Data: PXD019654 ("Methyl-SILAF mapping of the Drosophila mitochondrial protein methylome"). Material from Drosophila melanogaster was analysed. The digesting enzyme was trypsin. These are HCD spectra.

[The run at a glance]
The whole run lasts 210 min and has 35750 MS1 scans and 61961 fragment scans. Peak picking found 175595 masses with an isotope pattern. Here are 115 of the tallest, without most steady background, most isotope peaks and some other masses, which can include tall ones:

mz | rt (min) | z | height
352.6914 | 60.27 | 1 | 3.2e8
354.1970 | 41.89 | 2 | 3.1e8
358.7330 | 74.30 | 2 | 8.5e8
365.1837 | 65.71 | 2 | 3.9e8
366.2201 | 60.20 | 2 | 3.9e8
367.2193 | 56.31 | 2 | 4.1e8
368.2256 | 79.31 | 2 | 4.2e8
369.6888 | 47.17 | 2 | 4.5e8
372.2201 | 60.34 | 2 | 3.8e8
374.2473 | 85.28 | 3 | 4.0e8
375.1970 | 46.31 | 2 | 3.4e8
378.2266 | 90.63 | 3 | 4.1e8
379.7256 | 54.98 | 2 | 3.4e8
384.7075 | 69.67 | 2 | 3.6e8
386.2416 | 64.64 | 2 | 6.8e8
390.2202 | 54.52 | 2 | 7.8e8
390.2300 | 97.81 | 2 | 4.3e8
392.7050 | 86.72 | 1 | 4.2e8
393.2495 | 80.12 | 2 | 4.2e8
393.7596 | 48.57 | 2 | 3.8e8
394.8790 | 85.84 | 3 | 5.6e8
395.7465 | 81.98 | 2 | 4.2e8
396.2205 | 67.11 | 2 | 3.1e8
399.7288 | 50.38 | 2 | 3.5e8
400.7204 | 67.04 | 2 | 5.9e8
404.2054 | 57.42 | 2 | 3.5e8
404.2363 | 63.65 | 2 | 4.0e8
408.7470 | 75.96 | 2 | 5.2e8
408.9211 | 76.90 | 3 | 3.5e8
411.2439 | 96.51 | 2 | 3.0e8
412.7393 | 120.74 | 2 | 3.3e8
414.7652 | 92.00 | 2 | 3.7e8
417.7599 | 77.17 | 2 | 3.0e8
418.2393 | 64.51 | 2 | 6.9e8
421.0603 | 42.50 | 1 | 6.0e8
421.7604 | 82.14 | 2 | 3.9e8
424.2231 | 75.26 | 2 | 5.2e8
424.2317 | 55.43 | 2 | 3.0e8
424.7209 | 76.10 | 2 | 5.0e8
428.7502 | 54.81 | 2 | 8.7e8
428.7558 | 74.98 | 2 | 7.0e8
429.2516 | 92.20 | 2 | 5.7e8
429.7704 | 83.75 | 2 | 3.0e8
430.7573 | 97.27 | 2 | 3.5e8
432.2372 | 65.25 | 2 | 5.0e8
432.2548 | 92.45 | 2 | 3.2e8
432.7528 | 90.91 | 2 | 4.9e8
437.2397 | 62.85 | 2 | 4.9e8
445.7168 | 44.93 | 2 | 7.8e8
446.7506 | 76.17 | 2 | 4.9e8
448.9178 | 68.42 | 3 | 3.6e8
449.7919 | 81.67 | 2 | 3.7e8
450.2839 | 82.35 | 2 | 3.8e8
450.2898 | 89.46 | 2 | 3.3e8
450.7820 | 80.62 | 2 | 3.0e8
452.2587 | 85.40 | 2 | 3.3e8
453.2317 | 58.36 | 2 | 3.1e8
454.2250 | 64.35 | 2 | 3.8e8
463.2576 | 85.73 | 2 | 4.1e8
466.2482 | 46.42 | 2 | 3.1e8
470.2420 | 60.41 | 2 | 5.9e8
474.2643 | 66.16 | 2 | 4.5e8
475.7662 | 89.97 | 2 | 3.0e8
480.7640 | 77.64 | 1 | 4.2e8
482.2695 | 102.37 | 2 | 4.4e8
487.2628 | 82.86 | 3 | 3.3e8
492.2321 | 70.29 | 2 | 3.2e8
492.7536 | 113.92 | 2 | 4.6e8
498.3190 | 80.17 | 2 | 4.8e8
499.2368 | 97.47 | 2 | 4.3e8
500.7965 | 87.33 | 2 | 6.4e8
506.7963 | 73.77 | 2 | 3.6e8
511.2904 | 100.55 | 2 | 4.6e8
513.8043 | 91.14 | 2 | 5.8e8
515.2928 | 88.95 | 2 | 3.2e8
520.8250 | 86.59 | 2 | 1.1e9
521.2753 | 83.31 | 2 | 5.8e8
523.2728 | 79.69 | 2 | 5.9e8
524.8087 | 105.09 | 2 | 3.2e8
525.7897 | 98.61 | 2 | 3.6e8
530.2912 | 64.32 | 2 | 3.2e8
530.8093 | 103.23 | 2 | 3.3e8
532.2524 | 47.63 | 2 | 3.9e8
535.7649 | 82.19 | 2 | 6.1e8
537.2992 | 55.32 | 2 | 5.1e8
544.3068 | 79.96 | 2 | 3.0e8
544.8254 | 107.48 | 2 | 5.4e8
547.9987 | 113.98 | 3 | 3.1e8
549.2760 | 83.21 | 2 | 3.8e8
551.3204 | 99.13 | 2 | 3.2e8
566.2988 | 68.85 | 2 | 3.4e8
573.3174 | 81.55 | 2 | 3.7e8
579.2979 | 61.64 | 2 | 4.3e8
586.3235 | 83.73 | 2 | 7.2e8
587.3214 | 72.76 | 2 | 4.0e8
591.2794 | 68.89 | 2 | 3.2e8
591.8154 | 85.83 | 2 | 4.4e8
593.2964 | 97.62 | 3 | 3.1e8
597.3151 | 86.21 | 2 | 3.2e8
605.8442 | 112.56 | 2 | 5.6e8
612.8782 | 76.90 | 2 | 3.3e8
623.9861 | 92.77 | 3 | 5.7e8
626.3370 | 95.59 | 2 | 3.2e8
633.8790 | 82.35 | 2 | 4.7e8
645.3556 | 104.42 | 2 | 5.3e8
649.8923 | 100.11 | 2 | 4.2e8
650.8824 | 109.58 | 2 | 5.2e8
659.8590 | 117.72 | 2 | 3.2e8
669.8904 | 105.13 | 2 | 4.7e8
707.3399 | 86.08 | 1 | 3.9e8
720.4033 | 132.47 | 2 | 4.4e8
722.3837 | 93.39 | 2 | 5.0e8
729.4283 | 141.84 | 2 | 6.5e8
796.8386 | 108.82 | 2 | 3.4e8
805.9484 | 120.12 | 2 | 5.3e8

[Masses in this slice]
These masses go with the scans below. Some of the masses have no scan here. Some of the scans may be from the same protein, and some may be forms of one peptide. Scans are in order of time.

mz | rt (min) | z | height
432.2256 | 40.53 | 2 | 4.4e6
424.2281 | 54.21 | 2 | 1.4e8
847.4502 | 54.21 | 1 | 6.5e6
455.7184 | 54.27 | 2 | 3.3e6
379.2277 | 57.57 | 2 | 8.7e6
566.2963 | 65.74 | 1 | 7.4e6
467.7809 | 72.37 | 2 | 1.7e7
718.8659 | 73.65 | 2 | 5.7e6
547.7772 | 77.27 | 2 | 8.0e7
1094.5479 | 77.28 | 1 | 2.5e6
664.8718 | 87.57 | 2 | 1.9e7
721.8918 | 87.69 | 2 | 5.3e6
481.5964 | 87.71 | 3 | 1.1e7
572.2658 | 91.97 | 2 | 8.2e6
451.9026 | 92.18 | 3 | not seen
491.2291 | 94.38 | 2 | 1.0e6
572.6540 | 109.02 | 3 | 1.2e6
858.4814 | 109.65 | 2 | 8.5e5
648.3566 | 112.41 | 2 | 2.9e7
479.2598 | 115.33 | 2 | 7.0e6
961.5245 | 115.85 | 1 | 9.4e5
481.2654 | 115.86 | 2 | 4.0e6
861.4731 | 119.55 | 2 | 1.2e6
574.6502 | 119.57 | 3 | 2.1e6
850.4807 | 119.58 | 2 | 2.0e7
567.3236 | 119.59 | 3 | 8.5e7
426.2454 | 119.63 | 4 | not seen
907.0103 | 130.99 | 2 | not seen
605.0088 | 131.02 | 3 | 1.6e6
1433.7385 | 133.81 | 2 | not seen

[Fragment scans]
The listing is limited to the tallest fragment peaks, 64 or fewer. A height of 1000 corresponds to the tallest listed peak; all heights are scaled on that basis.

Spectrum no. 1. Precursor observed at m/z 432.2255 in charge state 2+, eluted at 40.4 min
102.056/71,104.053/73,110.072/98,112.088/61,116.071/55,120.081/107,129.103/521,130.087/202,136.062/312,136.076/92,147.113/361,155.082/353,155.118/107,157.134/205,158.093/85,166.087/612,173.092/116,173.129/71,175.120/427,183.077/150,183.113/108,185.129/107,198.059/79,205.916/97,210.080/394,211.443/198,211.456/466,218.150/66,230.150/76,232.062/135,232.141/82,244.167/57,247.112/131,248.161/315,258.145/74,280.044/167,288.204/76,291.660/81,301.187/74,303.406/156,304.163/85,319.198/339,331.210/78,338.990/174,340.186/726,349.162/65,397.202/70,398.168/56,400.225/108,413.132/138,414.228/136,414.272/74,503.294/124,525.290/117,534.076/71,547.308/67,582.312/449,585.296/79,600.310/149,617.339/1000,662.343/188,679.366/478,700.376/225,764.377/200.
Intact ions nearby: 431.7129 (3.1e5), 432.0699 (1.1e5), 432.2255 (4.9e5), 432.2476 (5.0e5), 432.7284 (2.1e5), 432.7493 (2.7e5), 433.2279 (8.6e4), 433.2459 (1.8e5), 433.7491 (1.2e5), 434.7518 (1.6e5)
Leading candidate: VM[Oxidation]NTNLR
ID confidence: very high, 99%
Could also be: none in contention
Labelled peaks: 175.120: y1, 288.204: y2, 503.294: y4, 617.339: y5, 764.377: y6, 247.112: b2, 158.093: y1-NH3, 600.310: y5-NH3, 700.376: y6-CH4SO, 183.113: b2-CH4SO, 400.225: p-CH4SO^2, 104.053: immonium M, 112.088: immonium R-NH3

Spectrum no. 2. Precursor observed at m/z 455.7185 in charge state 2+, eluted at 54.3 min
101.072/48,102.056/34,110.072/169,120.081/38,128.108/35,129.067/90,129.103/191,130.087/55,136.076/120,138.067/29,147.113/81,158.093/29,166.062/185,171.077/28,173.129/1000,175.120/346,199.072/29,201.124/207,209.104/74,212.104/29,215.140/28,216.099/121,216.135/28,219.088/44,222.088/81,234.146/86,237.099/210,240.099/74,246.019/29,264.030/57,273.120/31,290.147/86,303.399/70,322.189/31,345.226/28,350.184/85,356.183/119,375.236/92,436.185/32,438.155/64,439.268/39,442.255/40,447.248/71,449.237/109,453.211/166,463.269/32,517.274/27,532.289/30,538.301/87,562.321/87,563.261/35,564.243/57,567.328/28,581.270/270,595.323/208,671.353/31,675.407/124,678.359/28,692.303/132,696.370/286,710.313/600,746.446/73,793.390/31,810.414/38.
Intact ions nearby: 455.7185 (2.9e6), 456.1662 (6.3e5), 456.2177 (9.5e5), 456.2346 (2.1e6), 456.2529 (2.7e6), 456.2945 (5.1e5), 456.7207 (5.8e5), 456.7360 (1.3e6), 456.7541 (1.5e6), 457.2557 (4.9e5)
Leading candidate: SLEQYDR
ID confidence: very high, 99%
Could also be: none in contention
Labelled peaks: 175.120: y1, 290.147: y2, 453.211: y3, 581.270: y4, 710.313: y5, 201.124: b2, 158.093: y1-NH3, 273.120: y2-NH3, 436.185: y3-NH3, 563.261: y4-H2O, 564.243: y4-NH3, 692.303: y5-H2O, 173.129: a2, 101.072: immonium Q, 102.056: immonium E, 136.076: immonium Y

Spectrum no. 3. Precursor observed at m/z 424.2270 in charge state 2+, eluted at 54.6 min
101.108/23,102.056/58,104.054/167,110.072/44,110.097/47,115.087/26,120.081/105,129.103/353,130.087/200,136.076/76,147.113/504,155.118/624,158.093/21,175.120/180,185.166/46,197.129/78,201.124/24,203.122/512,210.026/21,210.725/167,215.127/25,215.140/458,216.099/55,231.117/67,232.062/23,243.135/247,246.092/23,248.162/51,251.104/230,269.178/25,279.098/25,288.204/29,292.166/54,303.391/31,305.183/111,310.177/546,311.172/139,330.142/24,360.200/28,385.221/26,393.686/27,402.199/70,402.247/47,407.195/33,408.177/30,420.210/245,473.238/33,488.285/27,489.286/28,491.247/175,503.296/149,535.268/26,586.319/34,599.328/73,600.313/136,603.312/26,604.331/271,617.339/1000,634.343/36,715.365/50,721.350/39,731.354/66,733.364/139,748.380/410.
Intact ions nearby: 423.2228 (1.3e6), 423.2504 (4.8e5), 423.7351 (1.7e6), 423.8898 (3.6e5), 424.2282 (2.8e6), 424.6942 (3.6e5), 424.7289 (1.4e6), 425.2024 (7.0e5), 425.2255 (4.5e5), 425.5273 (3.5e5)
Relative to scan 1, the neutral mass is about 16.00 Da lighter. The peaks in common include scan 1's y1, y2, y4 and y5. Shifted by that mass: that scan's b2 to 231.117, y6 to 748.380.
Leading candidate: VMNTNLR
ID confidence: very high, 99%
Could also be: none in contention
Labelled peaks: 175.120: y1, 288.204: y2, 402.247: y3, 503.296: y4, 617.339: y5, 748.380: y6, 231.117: b2, 158.093: y1-NH3, 385.221: y3-NH3, 599.328: y5-H2O, 600.313: y5-NH3, 731.354: y6-NH3, 203.122: a2, 330.142: NTN internal, 104.054: immonium M

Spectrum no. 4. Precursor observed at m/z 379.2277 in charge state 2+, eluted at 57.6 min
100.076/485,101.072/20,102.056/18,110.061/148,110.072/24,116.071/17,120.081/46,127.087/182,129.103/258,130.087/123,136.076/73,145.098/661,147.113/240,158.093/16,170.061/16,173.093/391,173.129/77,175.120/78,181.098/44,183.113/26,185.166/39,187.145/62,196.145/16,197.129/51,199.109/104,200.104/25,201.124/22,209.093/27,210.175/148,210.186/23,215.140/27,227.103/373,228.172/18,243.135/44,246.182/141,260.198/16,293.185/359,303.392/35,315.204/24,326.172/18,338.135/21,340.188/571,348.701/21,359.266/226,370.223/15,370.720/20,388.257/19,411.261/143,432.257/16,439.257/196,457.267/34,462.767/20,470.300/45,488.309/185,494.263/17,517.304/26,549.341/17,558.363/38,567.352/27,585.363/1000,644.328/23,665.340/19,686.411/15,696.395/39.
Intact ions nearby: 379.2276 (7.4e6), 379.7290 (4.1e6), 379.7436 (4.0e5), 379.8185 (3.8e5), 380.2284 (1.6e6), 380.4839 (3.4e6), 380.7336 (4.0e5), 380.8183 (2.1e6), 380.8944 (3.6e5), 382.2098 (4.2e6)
Leading candidate: ATPELVK
ID confidence: very high, 99%
Could also be: none in contention
Labelled peaks: 147.113: y1, 246.182: y2, 359.266: y3, 488.309: y4, 585.363: y5, 293.185: y5^2, 686.411: y6, 173.093: b2, 129.103: y1-H2O, 130.087: y1-NH3, 228.172: y2-H2O, 470.300: y4-H2O, 567.352: y5-H2O, 494.263: b5-H2O, 145.098: a2, 370.223: p-H2O^2, 181.098: TP-H2O internal, 199.109: TP internal, 209.093: PE-H2O internal, 215.140: EL-CO internal, 227.103: PE internal, 243.135: EL internal, 340.188: PEL internal, 439.257: PELV internal, 102.056: immonium E

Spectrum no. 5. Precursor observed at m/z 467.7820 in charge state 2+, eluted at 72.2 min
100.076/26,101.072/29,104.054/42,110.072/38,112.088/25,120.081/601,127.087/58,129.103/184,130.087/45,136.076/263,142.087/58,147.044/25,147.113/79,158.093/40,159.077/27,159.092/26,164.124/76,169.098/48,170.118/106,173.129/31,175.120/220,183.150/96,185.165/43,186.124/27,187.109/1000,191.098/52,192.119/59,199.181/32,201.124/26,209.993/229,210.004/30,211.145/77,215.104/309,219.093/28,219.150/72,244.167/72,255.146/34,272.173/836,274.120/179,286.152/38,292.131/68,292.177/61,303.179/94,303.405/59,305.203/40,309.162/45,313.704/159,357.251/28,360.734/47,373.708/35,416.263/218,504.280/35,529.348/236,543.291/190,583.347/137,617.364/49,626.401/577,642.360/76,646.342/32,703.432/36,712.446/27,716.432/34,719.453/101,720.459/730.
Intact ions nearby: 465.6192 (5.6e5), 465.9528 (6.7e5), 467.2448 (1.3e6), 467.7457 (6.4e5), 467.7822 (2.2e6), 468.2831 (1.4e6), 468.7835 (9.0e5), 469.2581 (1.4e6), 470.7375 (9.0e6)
Leading candidate: not identified

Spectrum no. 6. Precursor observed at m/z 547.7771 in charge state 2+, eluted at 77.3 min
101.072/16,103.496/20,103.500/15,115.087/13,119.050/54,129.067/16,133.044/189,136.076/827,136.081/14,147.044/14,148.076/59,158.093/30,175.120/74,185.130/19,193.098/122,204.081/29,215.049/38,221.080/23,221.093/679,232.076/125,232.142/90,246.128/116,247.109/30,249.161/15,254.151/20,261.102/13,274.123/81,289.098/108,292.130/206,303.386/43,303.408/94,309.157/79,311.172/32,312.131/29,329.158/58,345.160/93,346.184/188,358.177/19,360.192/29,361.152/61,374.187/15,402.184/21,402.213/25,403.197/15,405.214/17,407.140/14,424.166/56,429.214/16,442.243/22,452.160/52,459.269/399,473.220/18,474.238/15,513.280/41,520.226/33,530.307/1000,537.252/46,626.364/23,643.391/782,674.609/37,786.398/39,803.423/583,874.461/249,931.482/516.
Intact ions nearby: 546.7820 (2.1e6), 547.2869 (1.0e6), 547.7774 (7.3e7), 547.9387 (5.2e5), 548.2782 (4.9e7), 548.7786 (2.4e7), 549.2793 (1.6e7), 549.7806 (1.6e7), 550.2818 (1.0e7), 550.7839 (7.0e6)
Leading candidate: YGAC[Carbamidomethyl]LALNGR
ID confidence: very high, 99%
Could also be: none in contention
Labelled peaks: 175.120: y1, 232.142: y2, 346.184: y3, 459.269: y4, 530.307: y5, 643.391: y6, 803.423: y7, 402.213: y7^2, 874.461: y8, 931.482: y9, 221.093: b2, 292.130: b3, 452.160: b4, 158.093: y1-NH3, 329.158: y3-NH3, 442.243: y4-NH3, 513.280: y5-NH3, 626.364: y6-NH3, 786.398: y7-NH3, 274.123: b3-H2O, 193.098: a2, 424.166: a4, 101.072: GA-CO internal, 129.067: GA internal, 185.130: LA internal, 204.081: AC[Carbamidomethyl]-CO internal, 232.076: AC[Carbamidomethyl] internal, 289.098: GAC[Carbamidomethyl] internal, 345.160: AC[Carbamidomethyl]L internal, 402.184: GAC[Carbamidomethyl]L internal, 133.044: immonium C(cam), 136.076: immonium Y

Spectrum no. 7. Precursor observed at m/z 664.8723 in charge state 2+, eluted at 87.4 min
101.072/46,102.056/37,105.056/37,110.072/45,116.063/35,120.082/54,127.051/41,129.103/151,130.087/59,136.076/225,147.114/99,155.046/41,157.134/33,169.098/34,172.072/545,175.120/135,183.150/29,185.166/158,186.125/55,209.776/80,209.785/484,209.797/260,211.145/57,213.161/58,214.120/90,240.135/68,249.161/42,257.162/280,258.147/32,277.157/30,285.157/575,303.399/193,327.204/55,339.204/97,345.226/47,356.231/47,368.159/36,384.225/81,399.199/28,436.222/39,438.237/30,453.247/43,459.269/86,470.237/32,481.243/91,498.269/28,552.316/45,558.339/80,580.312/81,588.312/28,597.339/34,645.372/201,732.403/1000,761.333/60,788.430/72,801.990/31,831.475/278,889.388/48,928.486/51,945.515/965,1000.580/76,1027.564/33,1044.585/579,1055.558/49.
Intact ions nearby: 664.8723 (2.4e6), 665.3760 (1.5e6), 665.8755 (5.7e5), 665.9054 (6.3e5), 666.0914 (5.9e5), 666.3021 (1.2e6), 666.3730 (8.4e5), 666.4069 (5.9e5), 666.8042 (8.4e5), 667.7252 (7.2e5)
Leading candidate: GNIVNVSSVNGIR
ID confidence: very high, 99%
Could also be: none in contention
Labelled peaks: 175.120: y1, 345.226: y3, 459.269: y4, 558.339: y5, 645.372: y6, 732.403: y7, 831.475: y8, 945.515: y9, 1044.585: y10, 172.072: b2, 285.157: b3, 384.225: b4, 498.269: b5, 597.339: b6, 928.486: y9-NH3, 1027.564: y10-NH3, 155.046: b2-NH3, 481.243: b5-NH3, 580.312: b6-NH3, 257.162: a3, 356.231: a4, 185.166: IV-CO internal, 186.125: VN-CO internal, 213.161: IV internal, 214.120: VN internal, 327.204: NIV internal

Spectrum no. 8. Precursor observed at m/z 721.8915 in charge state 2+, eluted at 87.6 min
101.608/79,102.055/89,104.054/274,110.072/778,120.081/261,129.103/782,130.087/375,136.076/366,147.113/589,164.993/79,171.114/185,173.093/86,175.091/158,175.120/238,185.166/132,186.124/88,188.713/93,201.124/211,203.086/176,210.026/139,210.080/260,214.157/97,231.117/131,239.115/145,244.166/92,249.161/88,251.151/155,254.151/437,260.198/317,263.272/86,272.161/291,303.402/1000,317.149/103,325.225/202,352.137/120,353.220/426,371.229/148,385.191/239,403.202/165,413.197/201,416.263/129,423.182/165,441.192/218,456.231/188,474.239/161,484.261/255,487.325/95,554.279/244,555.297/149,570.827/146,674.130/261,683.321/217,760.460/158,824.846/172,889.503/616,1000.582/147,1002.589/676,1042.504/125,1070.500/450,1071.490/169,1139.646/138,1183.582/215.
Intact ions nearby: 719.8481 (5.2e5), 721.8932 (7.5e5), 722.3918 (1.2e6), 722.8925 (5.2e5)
Leading candidate: MATHLETTANLLK
ID confidence: very high, 99%
Could also be: none in contention
Labelled peaks: 147.113: y1, 260.198: y2, 487.325: y4, 760.460: y7, 889.503: y8, 1002.589: y9, 1139.646: y10, 203.086: b2, 441.192: b4, 554.279: b5, 683.321: b6, 1070.500: b10, 1183.582: b11, 129.103: y1-H2O, 130.087: y1-NH3, 423.182: b4-H2O, 175.091: a2, 413.197: a4, 1042.504: a10, 102.055: immonium E, 104.054: immonium M, 110.072: immonium H

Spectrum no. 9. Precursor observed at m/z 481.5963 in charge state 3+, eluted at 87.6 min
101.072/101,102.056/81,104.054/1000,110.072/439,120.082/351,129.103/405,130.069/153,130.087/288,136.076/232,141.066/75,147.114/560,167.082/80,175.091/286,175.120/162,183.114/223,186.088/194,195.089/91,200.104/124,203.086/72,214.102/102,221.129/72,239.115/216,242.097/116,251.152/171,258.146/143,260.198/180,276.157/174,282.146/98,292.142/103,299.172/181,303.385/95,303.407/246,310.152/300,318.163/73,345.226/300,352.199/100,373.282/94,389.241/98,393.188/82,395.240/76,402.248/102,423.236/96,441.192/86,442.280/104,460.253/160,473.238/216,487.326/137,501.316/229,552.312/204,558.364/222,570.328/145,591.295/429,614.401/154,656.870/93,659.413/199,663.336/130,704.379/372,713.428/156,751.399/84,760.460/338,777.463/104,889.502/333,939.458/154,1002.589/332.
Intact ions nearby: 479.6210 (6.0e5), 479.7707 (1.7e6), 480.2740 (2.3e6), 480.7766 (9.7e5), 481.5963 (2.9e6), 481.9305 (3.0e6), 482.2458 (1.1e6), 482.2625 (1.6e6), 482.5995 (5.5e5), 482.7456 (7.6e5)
Same neutral mass as scan 8, in a different charge state and at about the same time. The peaks in common include that scan's b2, b4, y1, y2, y4, y7, y8 and y9.
Leading candidate: MATHLETTANLLK
ID confidence: very high, 99%
Could also be: none in contention
Labelled peaks: 147.114: y1, 260.198: y2, 373.282: y3, 487.326: y4, 558.364: y5, 659.413: y6, 760.460: y7, 889.502: y8, 1002.589: y9, 570.328: y10^2, 203.086: b2, 441.192: b4, 129.103: y1-H2O, 130.087: y1-NH3, 175.091: a2, 292.142: ATH-H2O internal, 299.172: ANL internal, 310.152: ATH internal, 352.199: THL internal, 423.236: ATHL internal, 102.056: immonium E, 104.054: immonium M, 110.072: immonium H
Probable co-eluting peptide: QMIMDGLR/2 at m/z 482.24, with 175.120: y1, 345.226: y3, 460.253: y4, 591.295: y5, 704.379: y6

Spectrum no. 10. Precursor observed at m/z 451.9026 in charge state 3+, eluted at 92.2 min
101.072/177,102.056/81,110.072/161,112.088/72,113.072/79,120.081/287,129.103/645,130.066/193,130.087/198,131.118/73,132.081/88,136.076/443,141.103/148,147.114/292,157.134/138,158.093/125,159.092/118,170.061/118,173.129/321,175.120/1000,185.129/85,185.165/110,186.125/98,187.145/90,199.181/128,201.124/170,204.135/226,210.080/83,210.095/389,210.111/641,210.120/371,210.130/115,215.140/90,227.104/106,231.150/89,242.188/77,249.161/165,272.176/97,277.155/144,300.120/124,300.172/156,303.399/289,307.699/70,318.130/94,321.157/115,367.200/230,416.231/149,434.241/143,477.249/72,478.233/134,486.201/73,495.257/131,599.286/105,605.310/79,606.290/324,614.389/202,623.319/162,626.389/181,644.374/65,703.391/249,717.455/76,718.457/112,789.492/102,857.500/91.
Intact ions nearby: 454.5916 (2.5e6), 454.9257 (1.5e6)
Leading candidate: IWSETLQQYGK with an M+1 precursor
ID confidence: very high, 99%
Could also be: none in contention
Labelled peaks: 147.114: y1, 204.135: y2, 367.200: y3, 495.257: y4, 623.319: y5, 300.172: b2, 129.103: y1-H2O, 130.087: y1-NH3, 186.125: y2-H2O, 477.249: y4-H2O, 478.233: y4-NH3, 606.290: y5-NH3, 599.286: b5-H2O, 272.176: a2, 300.120: SET-H2O internal, 318.130: SET internal, 101.072: immonium Q, 102.056: immonium E, 136.076: immonium Y, 159.092: immonium W

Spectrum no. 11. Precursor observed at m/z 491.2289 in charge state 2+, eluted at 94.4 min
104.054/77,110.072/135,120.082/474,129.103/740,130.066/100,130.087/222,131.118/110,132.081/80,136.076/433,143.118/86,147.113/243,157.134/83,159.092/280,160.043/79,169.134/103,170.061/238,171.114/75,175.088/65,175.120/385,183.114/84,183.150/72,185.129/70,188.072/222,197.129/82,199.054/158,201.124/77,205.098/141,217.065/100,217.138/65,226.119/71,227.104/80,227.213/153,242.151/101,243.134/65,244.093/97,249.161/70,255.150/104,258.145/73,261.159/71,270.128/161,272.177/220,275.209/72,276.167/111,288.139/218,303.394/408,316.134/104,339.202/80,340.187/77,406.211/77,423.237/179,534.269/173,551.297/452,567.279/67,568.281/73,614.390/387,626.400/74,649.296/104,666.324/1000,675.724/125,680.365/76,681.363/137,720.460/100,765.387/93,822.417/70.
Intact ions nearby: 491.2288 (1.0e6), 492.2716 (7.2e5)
Leading candidate: [Formyl]-MGVDQFTR
ID confidence: high, 85%
Could also be: none in contention
Labelled peaks: 175.120: y1, 276.167: y2, 423.237: y3, 551.297: y4, 666.324: y5, 765.387: y6, 822.417: y7, 160.043: b1, 217.065: b2, 316.134: b3, 406.211: y3-NH3, 534.269: y4-NH3, 649.296: y5-NH3, 199.054: b2-H2O, 288.139: a3, 104.054: immonium M, 120.082: immonium F

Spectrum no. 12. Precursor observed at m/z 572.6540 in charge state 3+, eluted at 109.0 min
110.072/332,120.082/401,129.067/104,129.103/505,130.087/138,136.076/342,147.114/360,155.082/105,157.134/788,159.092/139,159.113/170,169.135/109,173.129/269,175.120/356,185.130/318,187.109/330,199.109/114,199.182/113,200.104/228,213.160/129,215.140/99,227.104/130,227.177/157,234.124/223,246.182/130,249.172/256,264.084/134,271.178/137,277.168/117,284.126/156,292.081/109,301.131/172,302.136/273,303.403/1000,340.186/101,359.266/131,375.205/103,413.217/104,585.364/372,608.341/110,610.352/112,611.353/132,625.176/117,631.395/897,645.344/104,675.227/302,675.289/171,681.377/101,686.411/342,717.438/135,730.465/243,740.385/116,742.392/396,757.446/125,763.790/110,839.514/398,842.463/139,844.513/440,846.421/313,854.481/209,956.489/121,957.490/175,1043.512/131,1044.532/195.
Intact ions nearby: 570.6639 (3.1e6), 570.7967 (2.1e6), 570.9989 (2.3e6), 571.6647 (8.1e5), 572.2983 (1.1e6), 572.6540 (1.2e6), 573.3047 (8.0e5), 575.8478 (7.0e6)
Relative to scan 4, this peptide measures about 958.50 Da heavier. The peaks in common include scan 4's y1, y2, y3, y5 and y6.
Leading candidate: AIYHLTM[Oxidation]LATPELVK
ID confidence: very high, 99%
Could also be: none in contention
Labelled peaks: 147.114: y1, 246.182: y2, 359.266: y3, 585.364: y5, 686.411: y6, 757.446: y7, 185.130: b2, 846.421: b7, 129.103: y1-H2O, 130.087: y1-NH3, 234.124: b4-H2O^2, 681.377: b6-H2O, 157.134: a2, 340.186: PEL internal, 110.072: immonium H, 136.076: immonium Y

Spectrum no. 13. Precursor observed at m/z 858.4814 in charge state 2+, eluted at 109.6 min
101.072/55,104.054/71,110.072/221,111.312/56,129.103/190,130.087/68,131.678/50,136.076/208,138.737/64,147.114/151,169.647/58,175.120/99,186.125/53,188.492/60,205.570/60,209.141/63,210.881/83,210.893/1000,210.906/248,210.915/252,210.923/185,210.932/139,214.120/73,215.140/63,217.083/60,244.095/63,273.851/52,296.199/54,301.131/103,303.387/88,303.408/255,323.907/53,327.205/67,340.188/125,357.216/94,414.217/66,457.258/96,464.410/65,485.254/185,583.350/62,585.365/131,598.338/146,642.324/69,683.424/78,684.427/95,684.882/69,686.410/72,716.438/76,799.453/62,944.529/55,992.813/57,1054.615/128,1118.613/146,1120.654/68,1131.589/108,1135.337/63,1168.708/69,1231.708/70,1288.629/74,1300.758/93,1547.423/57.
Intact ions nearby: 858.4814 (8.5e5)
Same neutral mass as scan 12, in a different charge state. Shared peaks include that scan's y1, y5 and y6.
Leading candidate: AIYHLTM[Oxidation]LATPELVK
ID confidence: high, 90%
Could also be: none in contention
Labelled peaks: 147.114: y1, 585.365: y5, 686.410: y6, 1118.613: y10, 1231.708: y11, 684.882: y12^2, 485.254: b4, 598.338: b5, 1131.589: b10, 129.103: y1-H2O, 130.087: y1-NH3, 1054.615: y10-CH4SO, 457.258: a4, 340.188: PEL internal, 414.217: IYH internal, 104.054: immonium M, 110.072: immonium H, 136.076: immonium Y

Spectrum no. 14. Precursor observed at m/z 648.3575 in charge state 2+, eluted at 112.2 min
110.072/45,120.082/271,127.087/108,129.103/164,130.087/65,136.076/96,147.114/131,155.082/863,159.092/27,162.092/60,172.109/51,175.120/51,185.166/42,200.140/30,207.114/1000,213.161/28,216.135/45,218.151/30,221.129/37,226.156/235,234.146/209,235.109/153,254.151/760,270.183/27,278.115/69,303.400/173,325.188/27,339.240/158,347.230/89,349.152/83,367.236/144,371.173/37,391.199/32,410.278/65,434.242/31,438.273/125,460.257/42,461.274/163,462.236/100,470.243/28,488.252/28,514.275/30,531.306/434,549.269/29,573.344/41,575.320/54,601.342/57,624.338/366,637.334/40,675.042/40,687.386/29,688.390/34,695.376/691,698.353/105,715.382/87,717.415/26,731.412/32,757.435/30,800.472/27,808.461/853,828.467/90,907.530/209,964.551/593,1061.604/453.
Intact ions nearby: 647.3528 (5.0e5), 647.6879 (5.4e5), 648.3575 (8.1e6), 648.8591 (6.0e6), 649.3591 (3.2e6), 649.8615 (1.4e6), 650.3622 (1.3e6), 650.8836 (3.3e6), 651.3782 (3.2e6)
Leading candidate: SFPGVLAYNISK
ID confidence: very high, 99%
Could also be: none in contention
Labelled peaks: 147.114: y1, 234.146: y2, 347.230: y3, 461.274: y4, 624.338: y5, 695.376: y6, 808.461: y7, 907.530: y8, 964.551: y9, 1061.604: y10, 531.306: y10^2, 235.109: b2, 488.252: b5, 601.342: b6, 129.103: y1-H2O, 130.087: y1-NH3, 216.135: y2-H2O, 371.173: b4-H2O, 470.243: b5-H2O, 207.114: a2, 460.257: a5, 573.344: a6, 127.087: PG-CO internal, 155.082: PG internal, 185.166: VL-CO internal, 213.161: VL internal, 254.151: PGV internal, 270.183: GVL internal, 278.115: YN internal, 349.152: AYN internal, 367.236: PGVL internal, 391.199: YNI internal, 438.273: PGVLA internal, 462.236: LAYN internal, 120.082: immonium F, 136.076: immonium Y

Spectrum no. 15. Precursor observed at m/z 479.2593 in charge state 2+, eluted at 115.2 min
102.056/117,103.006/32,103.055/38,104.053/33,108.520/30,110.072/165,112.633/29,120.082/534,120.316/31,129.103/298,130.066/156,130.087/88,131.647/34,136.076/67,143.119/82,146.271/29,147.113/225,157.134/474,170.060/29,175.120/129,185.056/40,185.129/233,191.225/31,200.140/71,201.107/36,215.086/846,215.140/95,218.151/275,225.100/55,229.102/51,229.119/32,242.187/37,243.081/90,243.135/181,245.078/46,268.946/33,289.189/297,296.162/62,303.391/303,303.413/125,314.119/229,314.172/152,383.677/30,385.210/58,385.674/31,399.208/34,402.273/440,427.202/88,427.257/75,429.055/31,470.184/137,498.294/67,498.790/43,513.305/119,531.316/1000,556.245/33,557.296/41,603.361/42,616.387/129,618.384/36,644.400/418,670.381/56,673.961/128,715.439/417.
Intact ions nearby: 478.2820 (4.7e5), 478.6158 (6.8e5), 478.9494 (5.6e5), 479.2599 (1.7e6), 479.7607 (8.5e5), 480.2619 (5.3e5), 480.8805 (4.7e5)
Leading candidate: C[Pyro-carbamidomethyl]VALELAAK
ID confidence: moderate, 75%
Could also be: none in contention
Labelled peaks: 147.113: y1, 218.151: y2, 289.189: y3, 402.273: y4, 531.316: y5, 644.400: y6, 715.439: y7, 243.081: b2, 314.119: b3, 427.202: b4, 556.245: b5, 129.103: y1-H2O, 130.087: y1-NH3, 200.140: y2-H2O, 513.305: y5-H2O, 215.086: a2, 399.208: a4, 157.134: AL-CO internal, 185.129: AL internal, 215.140: LE-CO internal, 243.135: LE internal, 296.162: ALE-H2O internal, 314.172: ALE internal, 385.210: ELAA internal, 427.257: ALEL internal, 102.056: immonium E

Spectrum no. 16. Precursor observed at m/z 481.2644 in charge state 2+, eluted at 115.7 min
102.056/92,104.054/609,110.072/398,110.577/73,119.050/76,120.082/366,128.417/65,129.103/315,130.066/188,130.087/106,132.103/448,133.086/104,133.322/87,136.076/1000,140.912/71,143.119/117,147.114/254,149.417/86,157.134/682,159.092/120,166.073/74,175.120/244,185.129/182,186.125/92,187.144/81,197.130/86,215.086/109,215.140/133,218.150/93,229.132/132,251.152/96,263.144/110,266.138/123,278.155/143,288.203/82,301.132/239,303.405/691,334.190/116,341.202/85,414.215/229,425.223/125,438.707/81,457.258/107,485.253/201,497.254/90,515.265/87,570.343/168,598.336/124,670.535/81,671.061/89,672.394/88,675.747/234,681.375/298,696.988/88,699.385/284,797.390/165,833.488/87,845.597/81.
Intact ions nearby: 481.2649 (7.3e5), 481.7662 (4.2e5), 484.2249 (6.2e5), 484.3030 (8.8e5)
Leading candidate: AIYHLTML
ID confidence: very high, 98%
Could also be: none in contention
Labelled peaks: 132.103: y1, 263.144: y2, 185.129: b2, 485.253: b4, 598.336: b5, 699.385: b6, 681.375: b6-H2O, 157.134: a2, 457.258: a4, 570.343: a5, 414.215: IYH internal, 515.265: YHLT internal, 104.054: immonium M, 110.072: immonium H, 136.076: immonium Y

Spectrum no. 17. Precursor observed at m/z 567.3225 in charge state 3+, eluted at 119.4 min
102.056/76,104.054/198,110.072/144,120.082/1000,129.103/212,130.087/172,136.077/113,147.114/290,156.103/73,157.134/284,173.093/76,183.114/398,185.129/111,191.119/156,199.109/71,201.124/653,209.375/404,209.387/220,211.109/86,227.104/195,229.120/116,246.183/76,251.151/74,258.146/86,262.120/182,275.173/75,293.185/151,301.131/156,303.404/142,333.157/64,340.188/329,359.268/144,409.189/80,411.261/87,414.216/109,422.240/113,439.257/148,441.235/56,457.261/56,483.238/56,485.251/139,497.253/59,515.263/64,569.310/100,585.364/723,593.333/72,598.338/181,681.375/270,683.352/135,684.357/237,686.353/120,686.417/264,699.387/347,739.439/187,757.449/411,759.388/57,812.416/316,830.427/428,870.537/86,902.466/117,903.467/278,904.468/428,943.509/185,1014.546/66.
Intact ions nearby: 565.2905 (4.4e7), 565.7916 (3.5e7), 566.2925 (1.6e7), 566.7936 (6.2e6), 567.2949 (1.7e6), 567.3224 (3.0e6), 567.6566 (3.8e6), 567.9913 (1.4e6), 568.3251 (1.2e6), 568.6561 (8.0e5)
Against scan 12, the neutral mass is about 15.99 Da lighter. Recurring here: that scan's b2, y1, y2, y3, y5, y6 and y7. Moved by the same mass: scan 12's b7 to 830.427.
Leading candidate: AIYHLTMLATPELVK
ID confidence: very high, 99%
Could also be: none in contention
Labelled peaks: 147.114: y1, 246.183: y2, 359.268: y3, 585.364: y5, 293.185: y5^2, 686.417: y6, 757.449: y7, 870.537: y8, 185.129: b2, 485.251: b4, 598.338: b5, 699.387: b6, 830.427: b7, 943.509: b8, 1014.546: b9, 129.103: y1-H2O, 130.087: y1-NH3, 739.439: y7-H2O, 681.375: b6-H2O, 812.416: b7-H2O, 157.134: a2, 457.261: a4, 173.093: AT internal, 199.109: TP internal, 227.104: PE internal, 251.151: HL internal, 301.131: YH internal, 340.188: PEL internal, 414.216: IYH internal, 439.257: PELV internal, 441.235: TPEL internal, 483.238: HLTM internal, 515.263: YHLT internal, 102.056: immonium E, 104.054: immonium M, 110.072: immonium H, 136.077: immonium Y

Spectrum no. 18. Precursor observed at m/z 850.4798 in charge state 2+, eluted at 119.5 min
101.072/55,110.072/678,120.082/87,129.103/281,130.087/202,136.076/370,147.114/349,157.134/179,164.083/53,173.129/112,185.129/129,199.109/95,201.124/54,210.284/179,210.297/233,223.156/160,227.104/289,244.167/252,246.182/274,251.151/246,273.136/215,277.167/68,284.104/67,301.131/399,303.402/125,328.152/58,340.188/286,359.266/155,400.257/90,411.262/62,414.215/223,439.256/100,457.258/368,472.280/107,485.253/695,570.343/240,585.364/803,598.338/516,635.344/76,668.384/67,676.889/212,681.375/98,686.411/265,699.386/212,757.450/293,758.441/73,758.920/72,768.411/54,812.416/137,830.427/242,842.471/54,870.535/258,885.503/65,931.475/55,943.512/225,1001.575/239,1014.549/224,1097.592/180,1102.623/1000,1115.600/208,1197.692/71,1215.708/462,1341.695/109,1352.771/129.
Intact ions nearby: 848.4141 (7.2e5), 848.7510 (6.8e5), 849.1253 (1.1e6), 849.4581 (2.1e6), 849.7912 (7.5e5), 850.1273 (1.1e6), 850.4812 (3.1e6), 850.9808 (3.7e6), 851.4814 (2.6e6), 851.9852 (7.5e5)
The same neutral mass as scan 17, in a different charge state and at about the same time. Shared peaks include scan 17's b9, y1, y2, y3, y5, y6, y7 and y8.
Leading candidate: AIYHLTMLATPELVK
ID confidence: very high, 99%
Could also be: none in contention
Labelled peaks: 147.114: y1, 246.182: y2, 359.266: y3, 585.364: y5, 686.411: y6, 757.450: y7, 870.535: y8, 1001.575: y9, 1102.623: y10, 1215.708: y11, 1352.771: y12, 676.889: y12^2, 185.129: b2, 485.253: b4, 598.338: b5, 699.386: b6, 830.427: b7, 943.512: b8, 1014.549: b9, 1115.600: b10, 1341.695: b12, 129.103: y1-H2O, 130.087: y1-NH3, 1197.692: y11-H2O, 681.375: b6-H2O, 812.416: b7-H2O, 1097.592: b10-H2O, 157.134: a2, 457.258: a4, 570.343: a5, 199.109: TP internal, 223.156: HL-CO internal, 227.104: PE internal, 251.151: HL internal, 273.136: YH-CO internal, 301.131: YH internal, 328.152: TPE internal, 340.188: PEL internal, 414.215: IYH internal, 439.256: PELV internal, 110.072: immonium H, 136.076: immonium Y

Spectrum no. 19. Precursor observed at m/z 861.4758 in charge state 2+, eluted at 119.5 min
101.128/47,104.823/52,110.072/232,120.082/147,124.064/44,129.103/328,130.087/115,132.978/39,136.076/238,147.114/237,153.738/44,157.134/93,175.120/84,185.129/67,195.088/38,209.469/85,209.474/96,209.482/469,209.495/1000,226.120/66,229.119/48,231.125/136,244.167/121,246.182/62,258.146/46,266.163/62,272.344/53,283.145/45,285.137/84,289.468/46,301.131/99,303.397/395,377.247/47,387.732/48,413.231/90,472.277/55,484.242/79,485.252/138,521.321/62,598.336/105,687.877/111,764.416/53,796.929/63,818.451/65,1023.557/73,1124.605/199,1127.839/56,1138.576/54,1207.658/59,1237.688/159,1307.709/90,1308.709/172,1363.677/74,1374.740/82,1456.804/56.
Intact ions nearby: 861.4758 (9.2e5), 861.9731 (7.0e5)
Relative to scan 17, this peptide measures about 21.99 Da heavier. The peaks in common include scan 17's b2, b4, b5, y1 and y2.
Leading candidate: AIYHLTMLATPELVK plus a sodium ion in place of a proton (+21.982 Da), site not determined
ID confidence: high, 90%
Could also be: none in contention
Labelled peaks: 147.114: y1, 246.182: y2, 1023.557: y9, 1124.605: y10, 1237.688: y11, 1374.740: y12, 687.877: y12^2, 185.129: b2, 485.252: b4, 598.336: b5, 1363.677: b12, 129.103: y1-H2O, 130.087: y1-NH3, 157.134: a2, 110.072: immonium H, 136.076: immonium Y

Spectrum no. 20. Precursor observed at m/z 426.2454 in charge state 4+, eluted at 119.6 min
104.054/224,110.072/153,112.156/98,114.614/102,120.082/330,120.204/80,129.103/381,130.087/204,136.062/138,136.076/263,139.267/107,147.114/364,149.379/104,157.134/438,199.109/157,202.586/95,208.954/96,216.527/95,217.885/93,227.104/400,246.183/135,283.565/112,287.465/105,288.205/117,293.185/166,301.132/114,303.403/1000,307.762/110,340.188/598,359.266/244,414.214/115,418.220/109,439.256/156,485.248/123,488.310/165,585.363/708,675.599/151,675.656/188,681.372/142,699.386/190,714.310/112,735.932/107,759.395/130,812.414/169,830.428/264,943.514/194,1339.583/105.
Leading candidate: AIYHLTMLATPELVK with an M+2 precursor
ID confidence: very high, 99%
Could also be: none in contention
Labelled peaks: 147.114: y1, 246.183: y2, 359.266: y3, 488.310: y4, 585.363: y5, 293.185: y5^2, 485.248: b4, 699.386: b6, 830.428: b7, 943.514: b8, 129.103: y1-H2O, 130.087: y1-NH3, 681.372: b6-H2O, 812.414: b7-H2O, 157.134: a2, 199.109: TP internal, 227.104: PE internal, 301.132: YH internal, 340.188: PEL internal, 414.214: IYH internal, 439.256: PELV internal, 104.054: immonium M, 110.072: immonium H, 136.076: immonium Y

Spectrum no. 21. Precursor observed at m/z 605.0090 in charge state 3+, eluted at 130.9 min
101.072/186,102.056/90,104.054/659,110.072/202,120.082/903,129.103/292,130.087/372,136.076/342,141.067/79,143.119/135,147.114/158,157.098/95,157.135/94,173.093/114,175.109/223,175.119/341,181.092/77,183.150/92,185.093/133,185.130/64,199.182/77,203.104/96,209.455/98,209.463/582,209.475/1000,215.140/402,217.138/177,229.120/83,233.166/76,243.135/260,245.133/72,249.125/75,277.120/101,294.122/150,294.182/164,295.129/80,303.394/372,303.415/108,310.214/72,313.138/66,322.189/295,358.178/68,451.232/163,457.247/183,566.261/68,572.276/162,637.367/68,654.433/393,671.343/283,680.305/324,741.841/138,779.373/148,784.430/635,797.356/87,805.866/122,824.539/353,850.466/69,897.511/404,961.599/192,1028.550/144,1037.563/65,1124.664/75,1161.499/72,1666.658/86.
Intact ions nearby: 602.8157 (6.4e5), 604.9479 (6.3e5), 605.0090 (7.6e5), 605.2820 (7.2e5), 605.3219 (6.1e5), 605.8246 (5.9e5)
Leading candidate: LEEFVAYHGLPVLGLR
ID confidence: high, 90%
Could also be: none in contention
Labelled peaks: 175.119: y1, 654.433: y6, 824.539: y8, 961.599: y9, 1124.664: y10, 850.466: y15^2, 243.135: b2, 671.343: b6-H2O, 215.140: a2, 310.214: LPV internal, 102.056: immonium E, 110.072: immonium H, 120.082: immonium F, 136.076: immonium Y

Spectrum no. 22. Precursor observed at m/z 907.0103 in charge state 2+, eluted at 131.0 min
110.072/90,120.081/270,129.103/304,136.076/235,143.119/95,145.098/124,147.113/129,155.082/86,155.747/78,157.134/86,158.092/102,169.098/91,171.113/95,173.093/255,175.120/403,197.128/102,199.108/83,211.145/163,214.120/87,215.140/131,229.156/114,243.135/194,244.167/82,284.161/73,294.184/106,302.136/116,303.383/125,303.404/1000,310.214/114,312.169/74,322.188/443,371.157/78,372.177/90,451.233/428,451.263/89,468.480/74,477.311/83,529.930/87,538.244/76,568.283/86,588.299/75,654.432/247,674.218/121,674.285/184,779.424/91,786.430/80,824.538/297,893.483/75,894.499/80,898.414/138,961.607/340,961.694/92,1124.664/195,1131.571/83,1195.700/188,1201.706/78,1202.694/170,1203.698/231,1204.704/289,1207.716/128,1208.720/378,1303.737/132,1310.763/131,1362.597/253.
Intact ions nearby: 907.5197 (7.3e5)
Same neutral mass as scan 21, in a different charge state and at about the same time. Recurring here: that scan's b2, y1, y6, y8, y9 and y10.
Leading candidate: LEEFVAYHGLPVLGLR
ID confidence: very high, 99%
Could also be: none in contention
Labelled peaks: 175.120: y1, 654.432: y6, 824.538: y8, 961.607: y9, 1124.664: y10, 1195.700: y11, 243.135: b2, 372.177: b3, 158.092: y1-NH3, 215.140: a2, 310.214: LPV internal, 110.072: immonium H, 120.081: immonium F, 136.076: immonium Y

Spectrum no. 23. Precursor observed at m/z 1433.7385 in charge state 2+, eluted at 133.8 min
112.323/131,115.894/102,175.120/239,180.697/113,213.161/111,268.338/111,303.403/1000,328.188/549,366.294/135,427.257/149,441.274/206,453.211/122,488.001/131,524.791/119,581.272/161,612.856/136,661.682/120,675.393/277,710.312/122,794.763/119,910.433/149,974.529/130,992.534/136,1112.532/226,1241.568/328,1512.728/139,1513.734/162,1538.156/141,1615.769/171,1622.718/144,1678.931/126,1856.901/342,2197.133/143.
Leading candidate: LDVLVNNAGIIETGTIETTSLEQYDR with an M+2 precursor
ID confidence: moderate, 80%
Could also be: LDVLVN[Deamidated]NAGIIETGTIETTSLEQYDR with an M+1 precursor (very low, 5%)
Deamidation and a 13C precursor both add about 1 Da.
Labelled peaks (top candidate): 175.120: y1, 453.211: y3, 581.272: y4, 710.312: y5, 910.433: y7, 1112.532: y9, 1241.568: y10, 1512.728: y13, 328.188: b3, 441.274: b4, 427.257: DVLV internal, 1513.734: y13 isotope

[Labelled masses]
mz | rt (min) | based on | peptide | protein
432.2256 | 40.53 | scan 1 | VM[Oxidation]NTNLR | RH24570p (Q8IGG7)
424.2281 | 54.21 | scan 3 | VMNTNLR | RH24570p (Q8IGG7)
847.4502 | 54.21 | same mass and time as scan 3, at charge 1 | VMNTNLR | RH24570p (Q8IGG7)
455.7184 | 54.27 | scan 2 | SLEQYDR | RH24570p (Q8IGG7)
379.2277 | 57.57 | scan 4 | ATPELVK | RH24570p (Q8IGG7)
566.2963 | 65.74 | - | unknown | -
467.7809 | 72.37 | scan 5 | unknown | -
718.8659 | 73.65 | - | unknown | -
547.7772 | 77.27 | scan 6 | YGAC[Carbamidomethyl]LALNGR | RH24570p (Q8IGG7)
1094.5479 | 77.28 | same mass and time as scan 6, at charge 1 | YGAC[Carbamidomethyl]LALNGR | RH24570p (Q8IGG7)
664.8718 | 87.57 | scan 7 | GNIVNVSSVNGIR | RH24570p (Q8IGG7)
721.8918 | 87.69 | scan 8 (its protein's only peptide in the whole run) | MATHLETTANLLK | Pcd (rests on one peptide)
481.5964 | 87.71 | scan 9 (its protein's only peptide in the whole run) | MATHLETTANLLK | Pcd (rests on one peptide)
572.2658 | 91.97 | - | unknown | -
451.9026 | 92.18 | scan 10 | IWSETLQQYGK with an M+1 precursor | RH24570p (Q8IGG7)
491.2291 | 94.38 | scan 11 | [Formyl]-MGVDQFTR | RH24570p (Q8IGG7)
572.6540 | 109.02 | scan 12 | AIYHLTM[Oxidation]LATPELVK | RH24570p (Q8IGG7)
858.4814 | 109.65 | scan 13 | AIYHLTM[Oxidation]LATPELVK | RH24570p (Q8IGG7)
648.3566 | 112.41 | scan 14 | SFPGVLAYNISK | RH24570p (Q8IGG7)
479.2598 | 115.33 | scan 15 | C[Pyro-carbamidomethyl]VALELAAK (uncertain) | RH24570p (Q8IGG7), if the peptide is right
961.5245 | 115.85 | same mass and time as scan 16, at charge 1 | AIYHLTML | RH24570p (Q8IGG7)
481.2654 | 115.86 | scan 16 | AIYHLTML | RH24570p (Q8IGG7)
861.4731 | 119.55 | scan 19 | AIYHLTMLATPELVK plus a sodium ion in place of a proton (+21.982 Da), site not determined | RH24570p (Q8IGG7)
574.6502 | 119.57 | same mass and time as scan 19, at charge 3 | AIYHLTMLATPELVK + a sodium ion in place of a proton (+21.982 Da) (site open) | RH24570p (Q8IGG7)
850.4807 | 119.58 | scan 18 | AIYHLTMLATPELVK | RH24570p (Q8IGG7)
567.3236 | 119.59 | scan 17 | AIYHLTMLATPELVK | RH24570p (Q8IGG7)
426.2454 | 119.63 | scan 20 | AIYHLTMLATPELVK with an M+2 precursor | RH24570p (Q8IGG7)
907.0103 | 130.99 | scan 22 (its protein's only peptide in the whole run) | LEEFVAYHGLPVLGLR | CG2200 (rests on one peptide)
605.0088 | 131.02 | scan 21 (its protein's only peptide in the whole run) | LEEFVAYHGLPVLGLR | CG2200 (rests on one peptide)
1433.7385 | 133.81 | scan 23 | LDVLVNNAGIIETGTIETTSLEQYDR with an M+2 precursor (uncertain) | RH24570p (Q8IGG7)

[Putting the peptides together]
- Scans 1, 2, 3, 4, 6, 7, 10, 11, 12, 13, 14, 16, 17, 18, 19, 20 and 23: 11 peptides of RH24570p (CG2907, Q8IGG7). These scans cover residues 41-50, 86-144 and 147-179 of its 269 residues. Scan 15 may belong here too.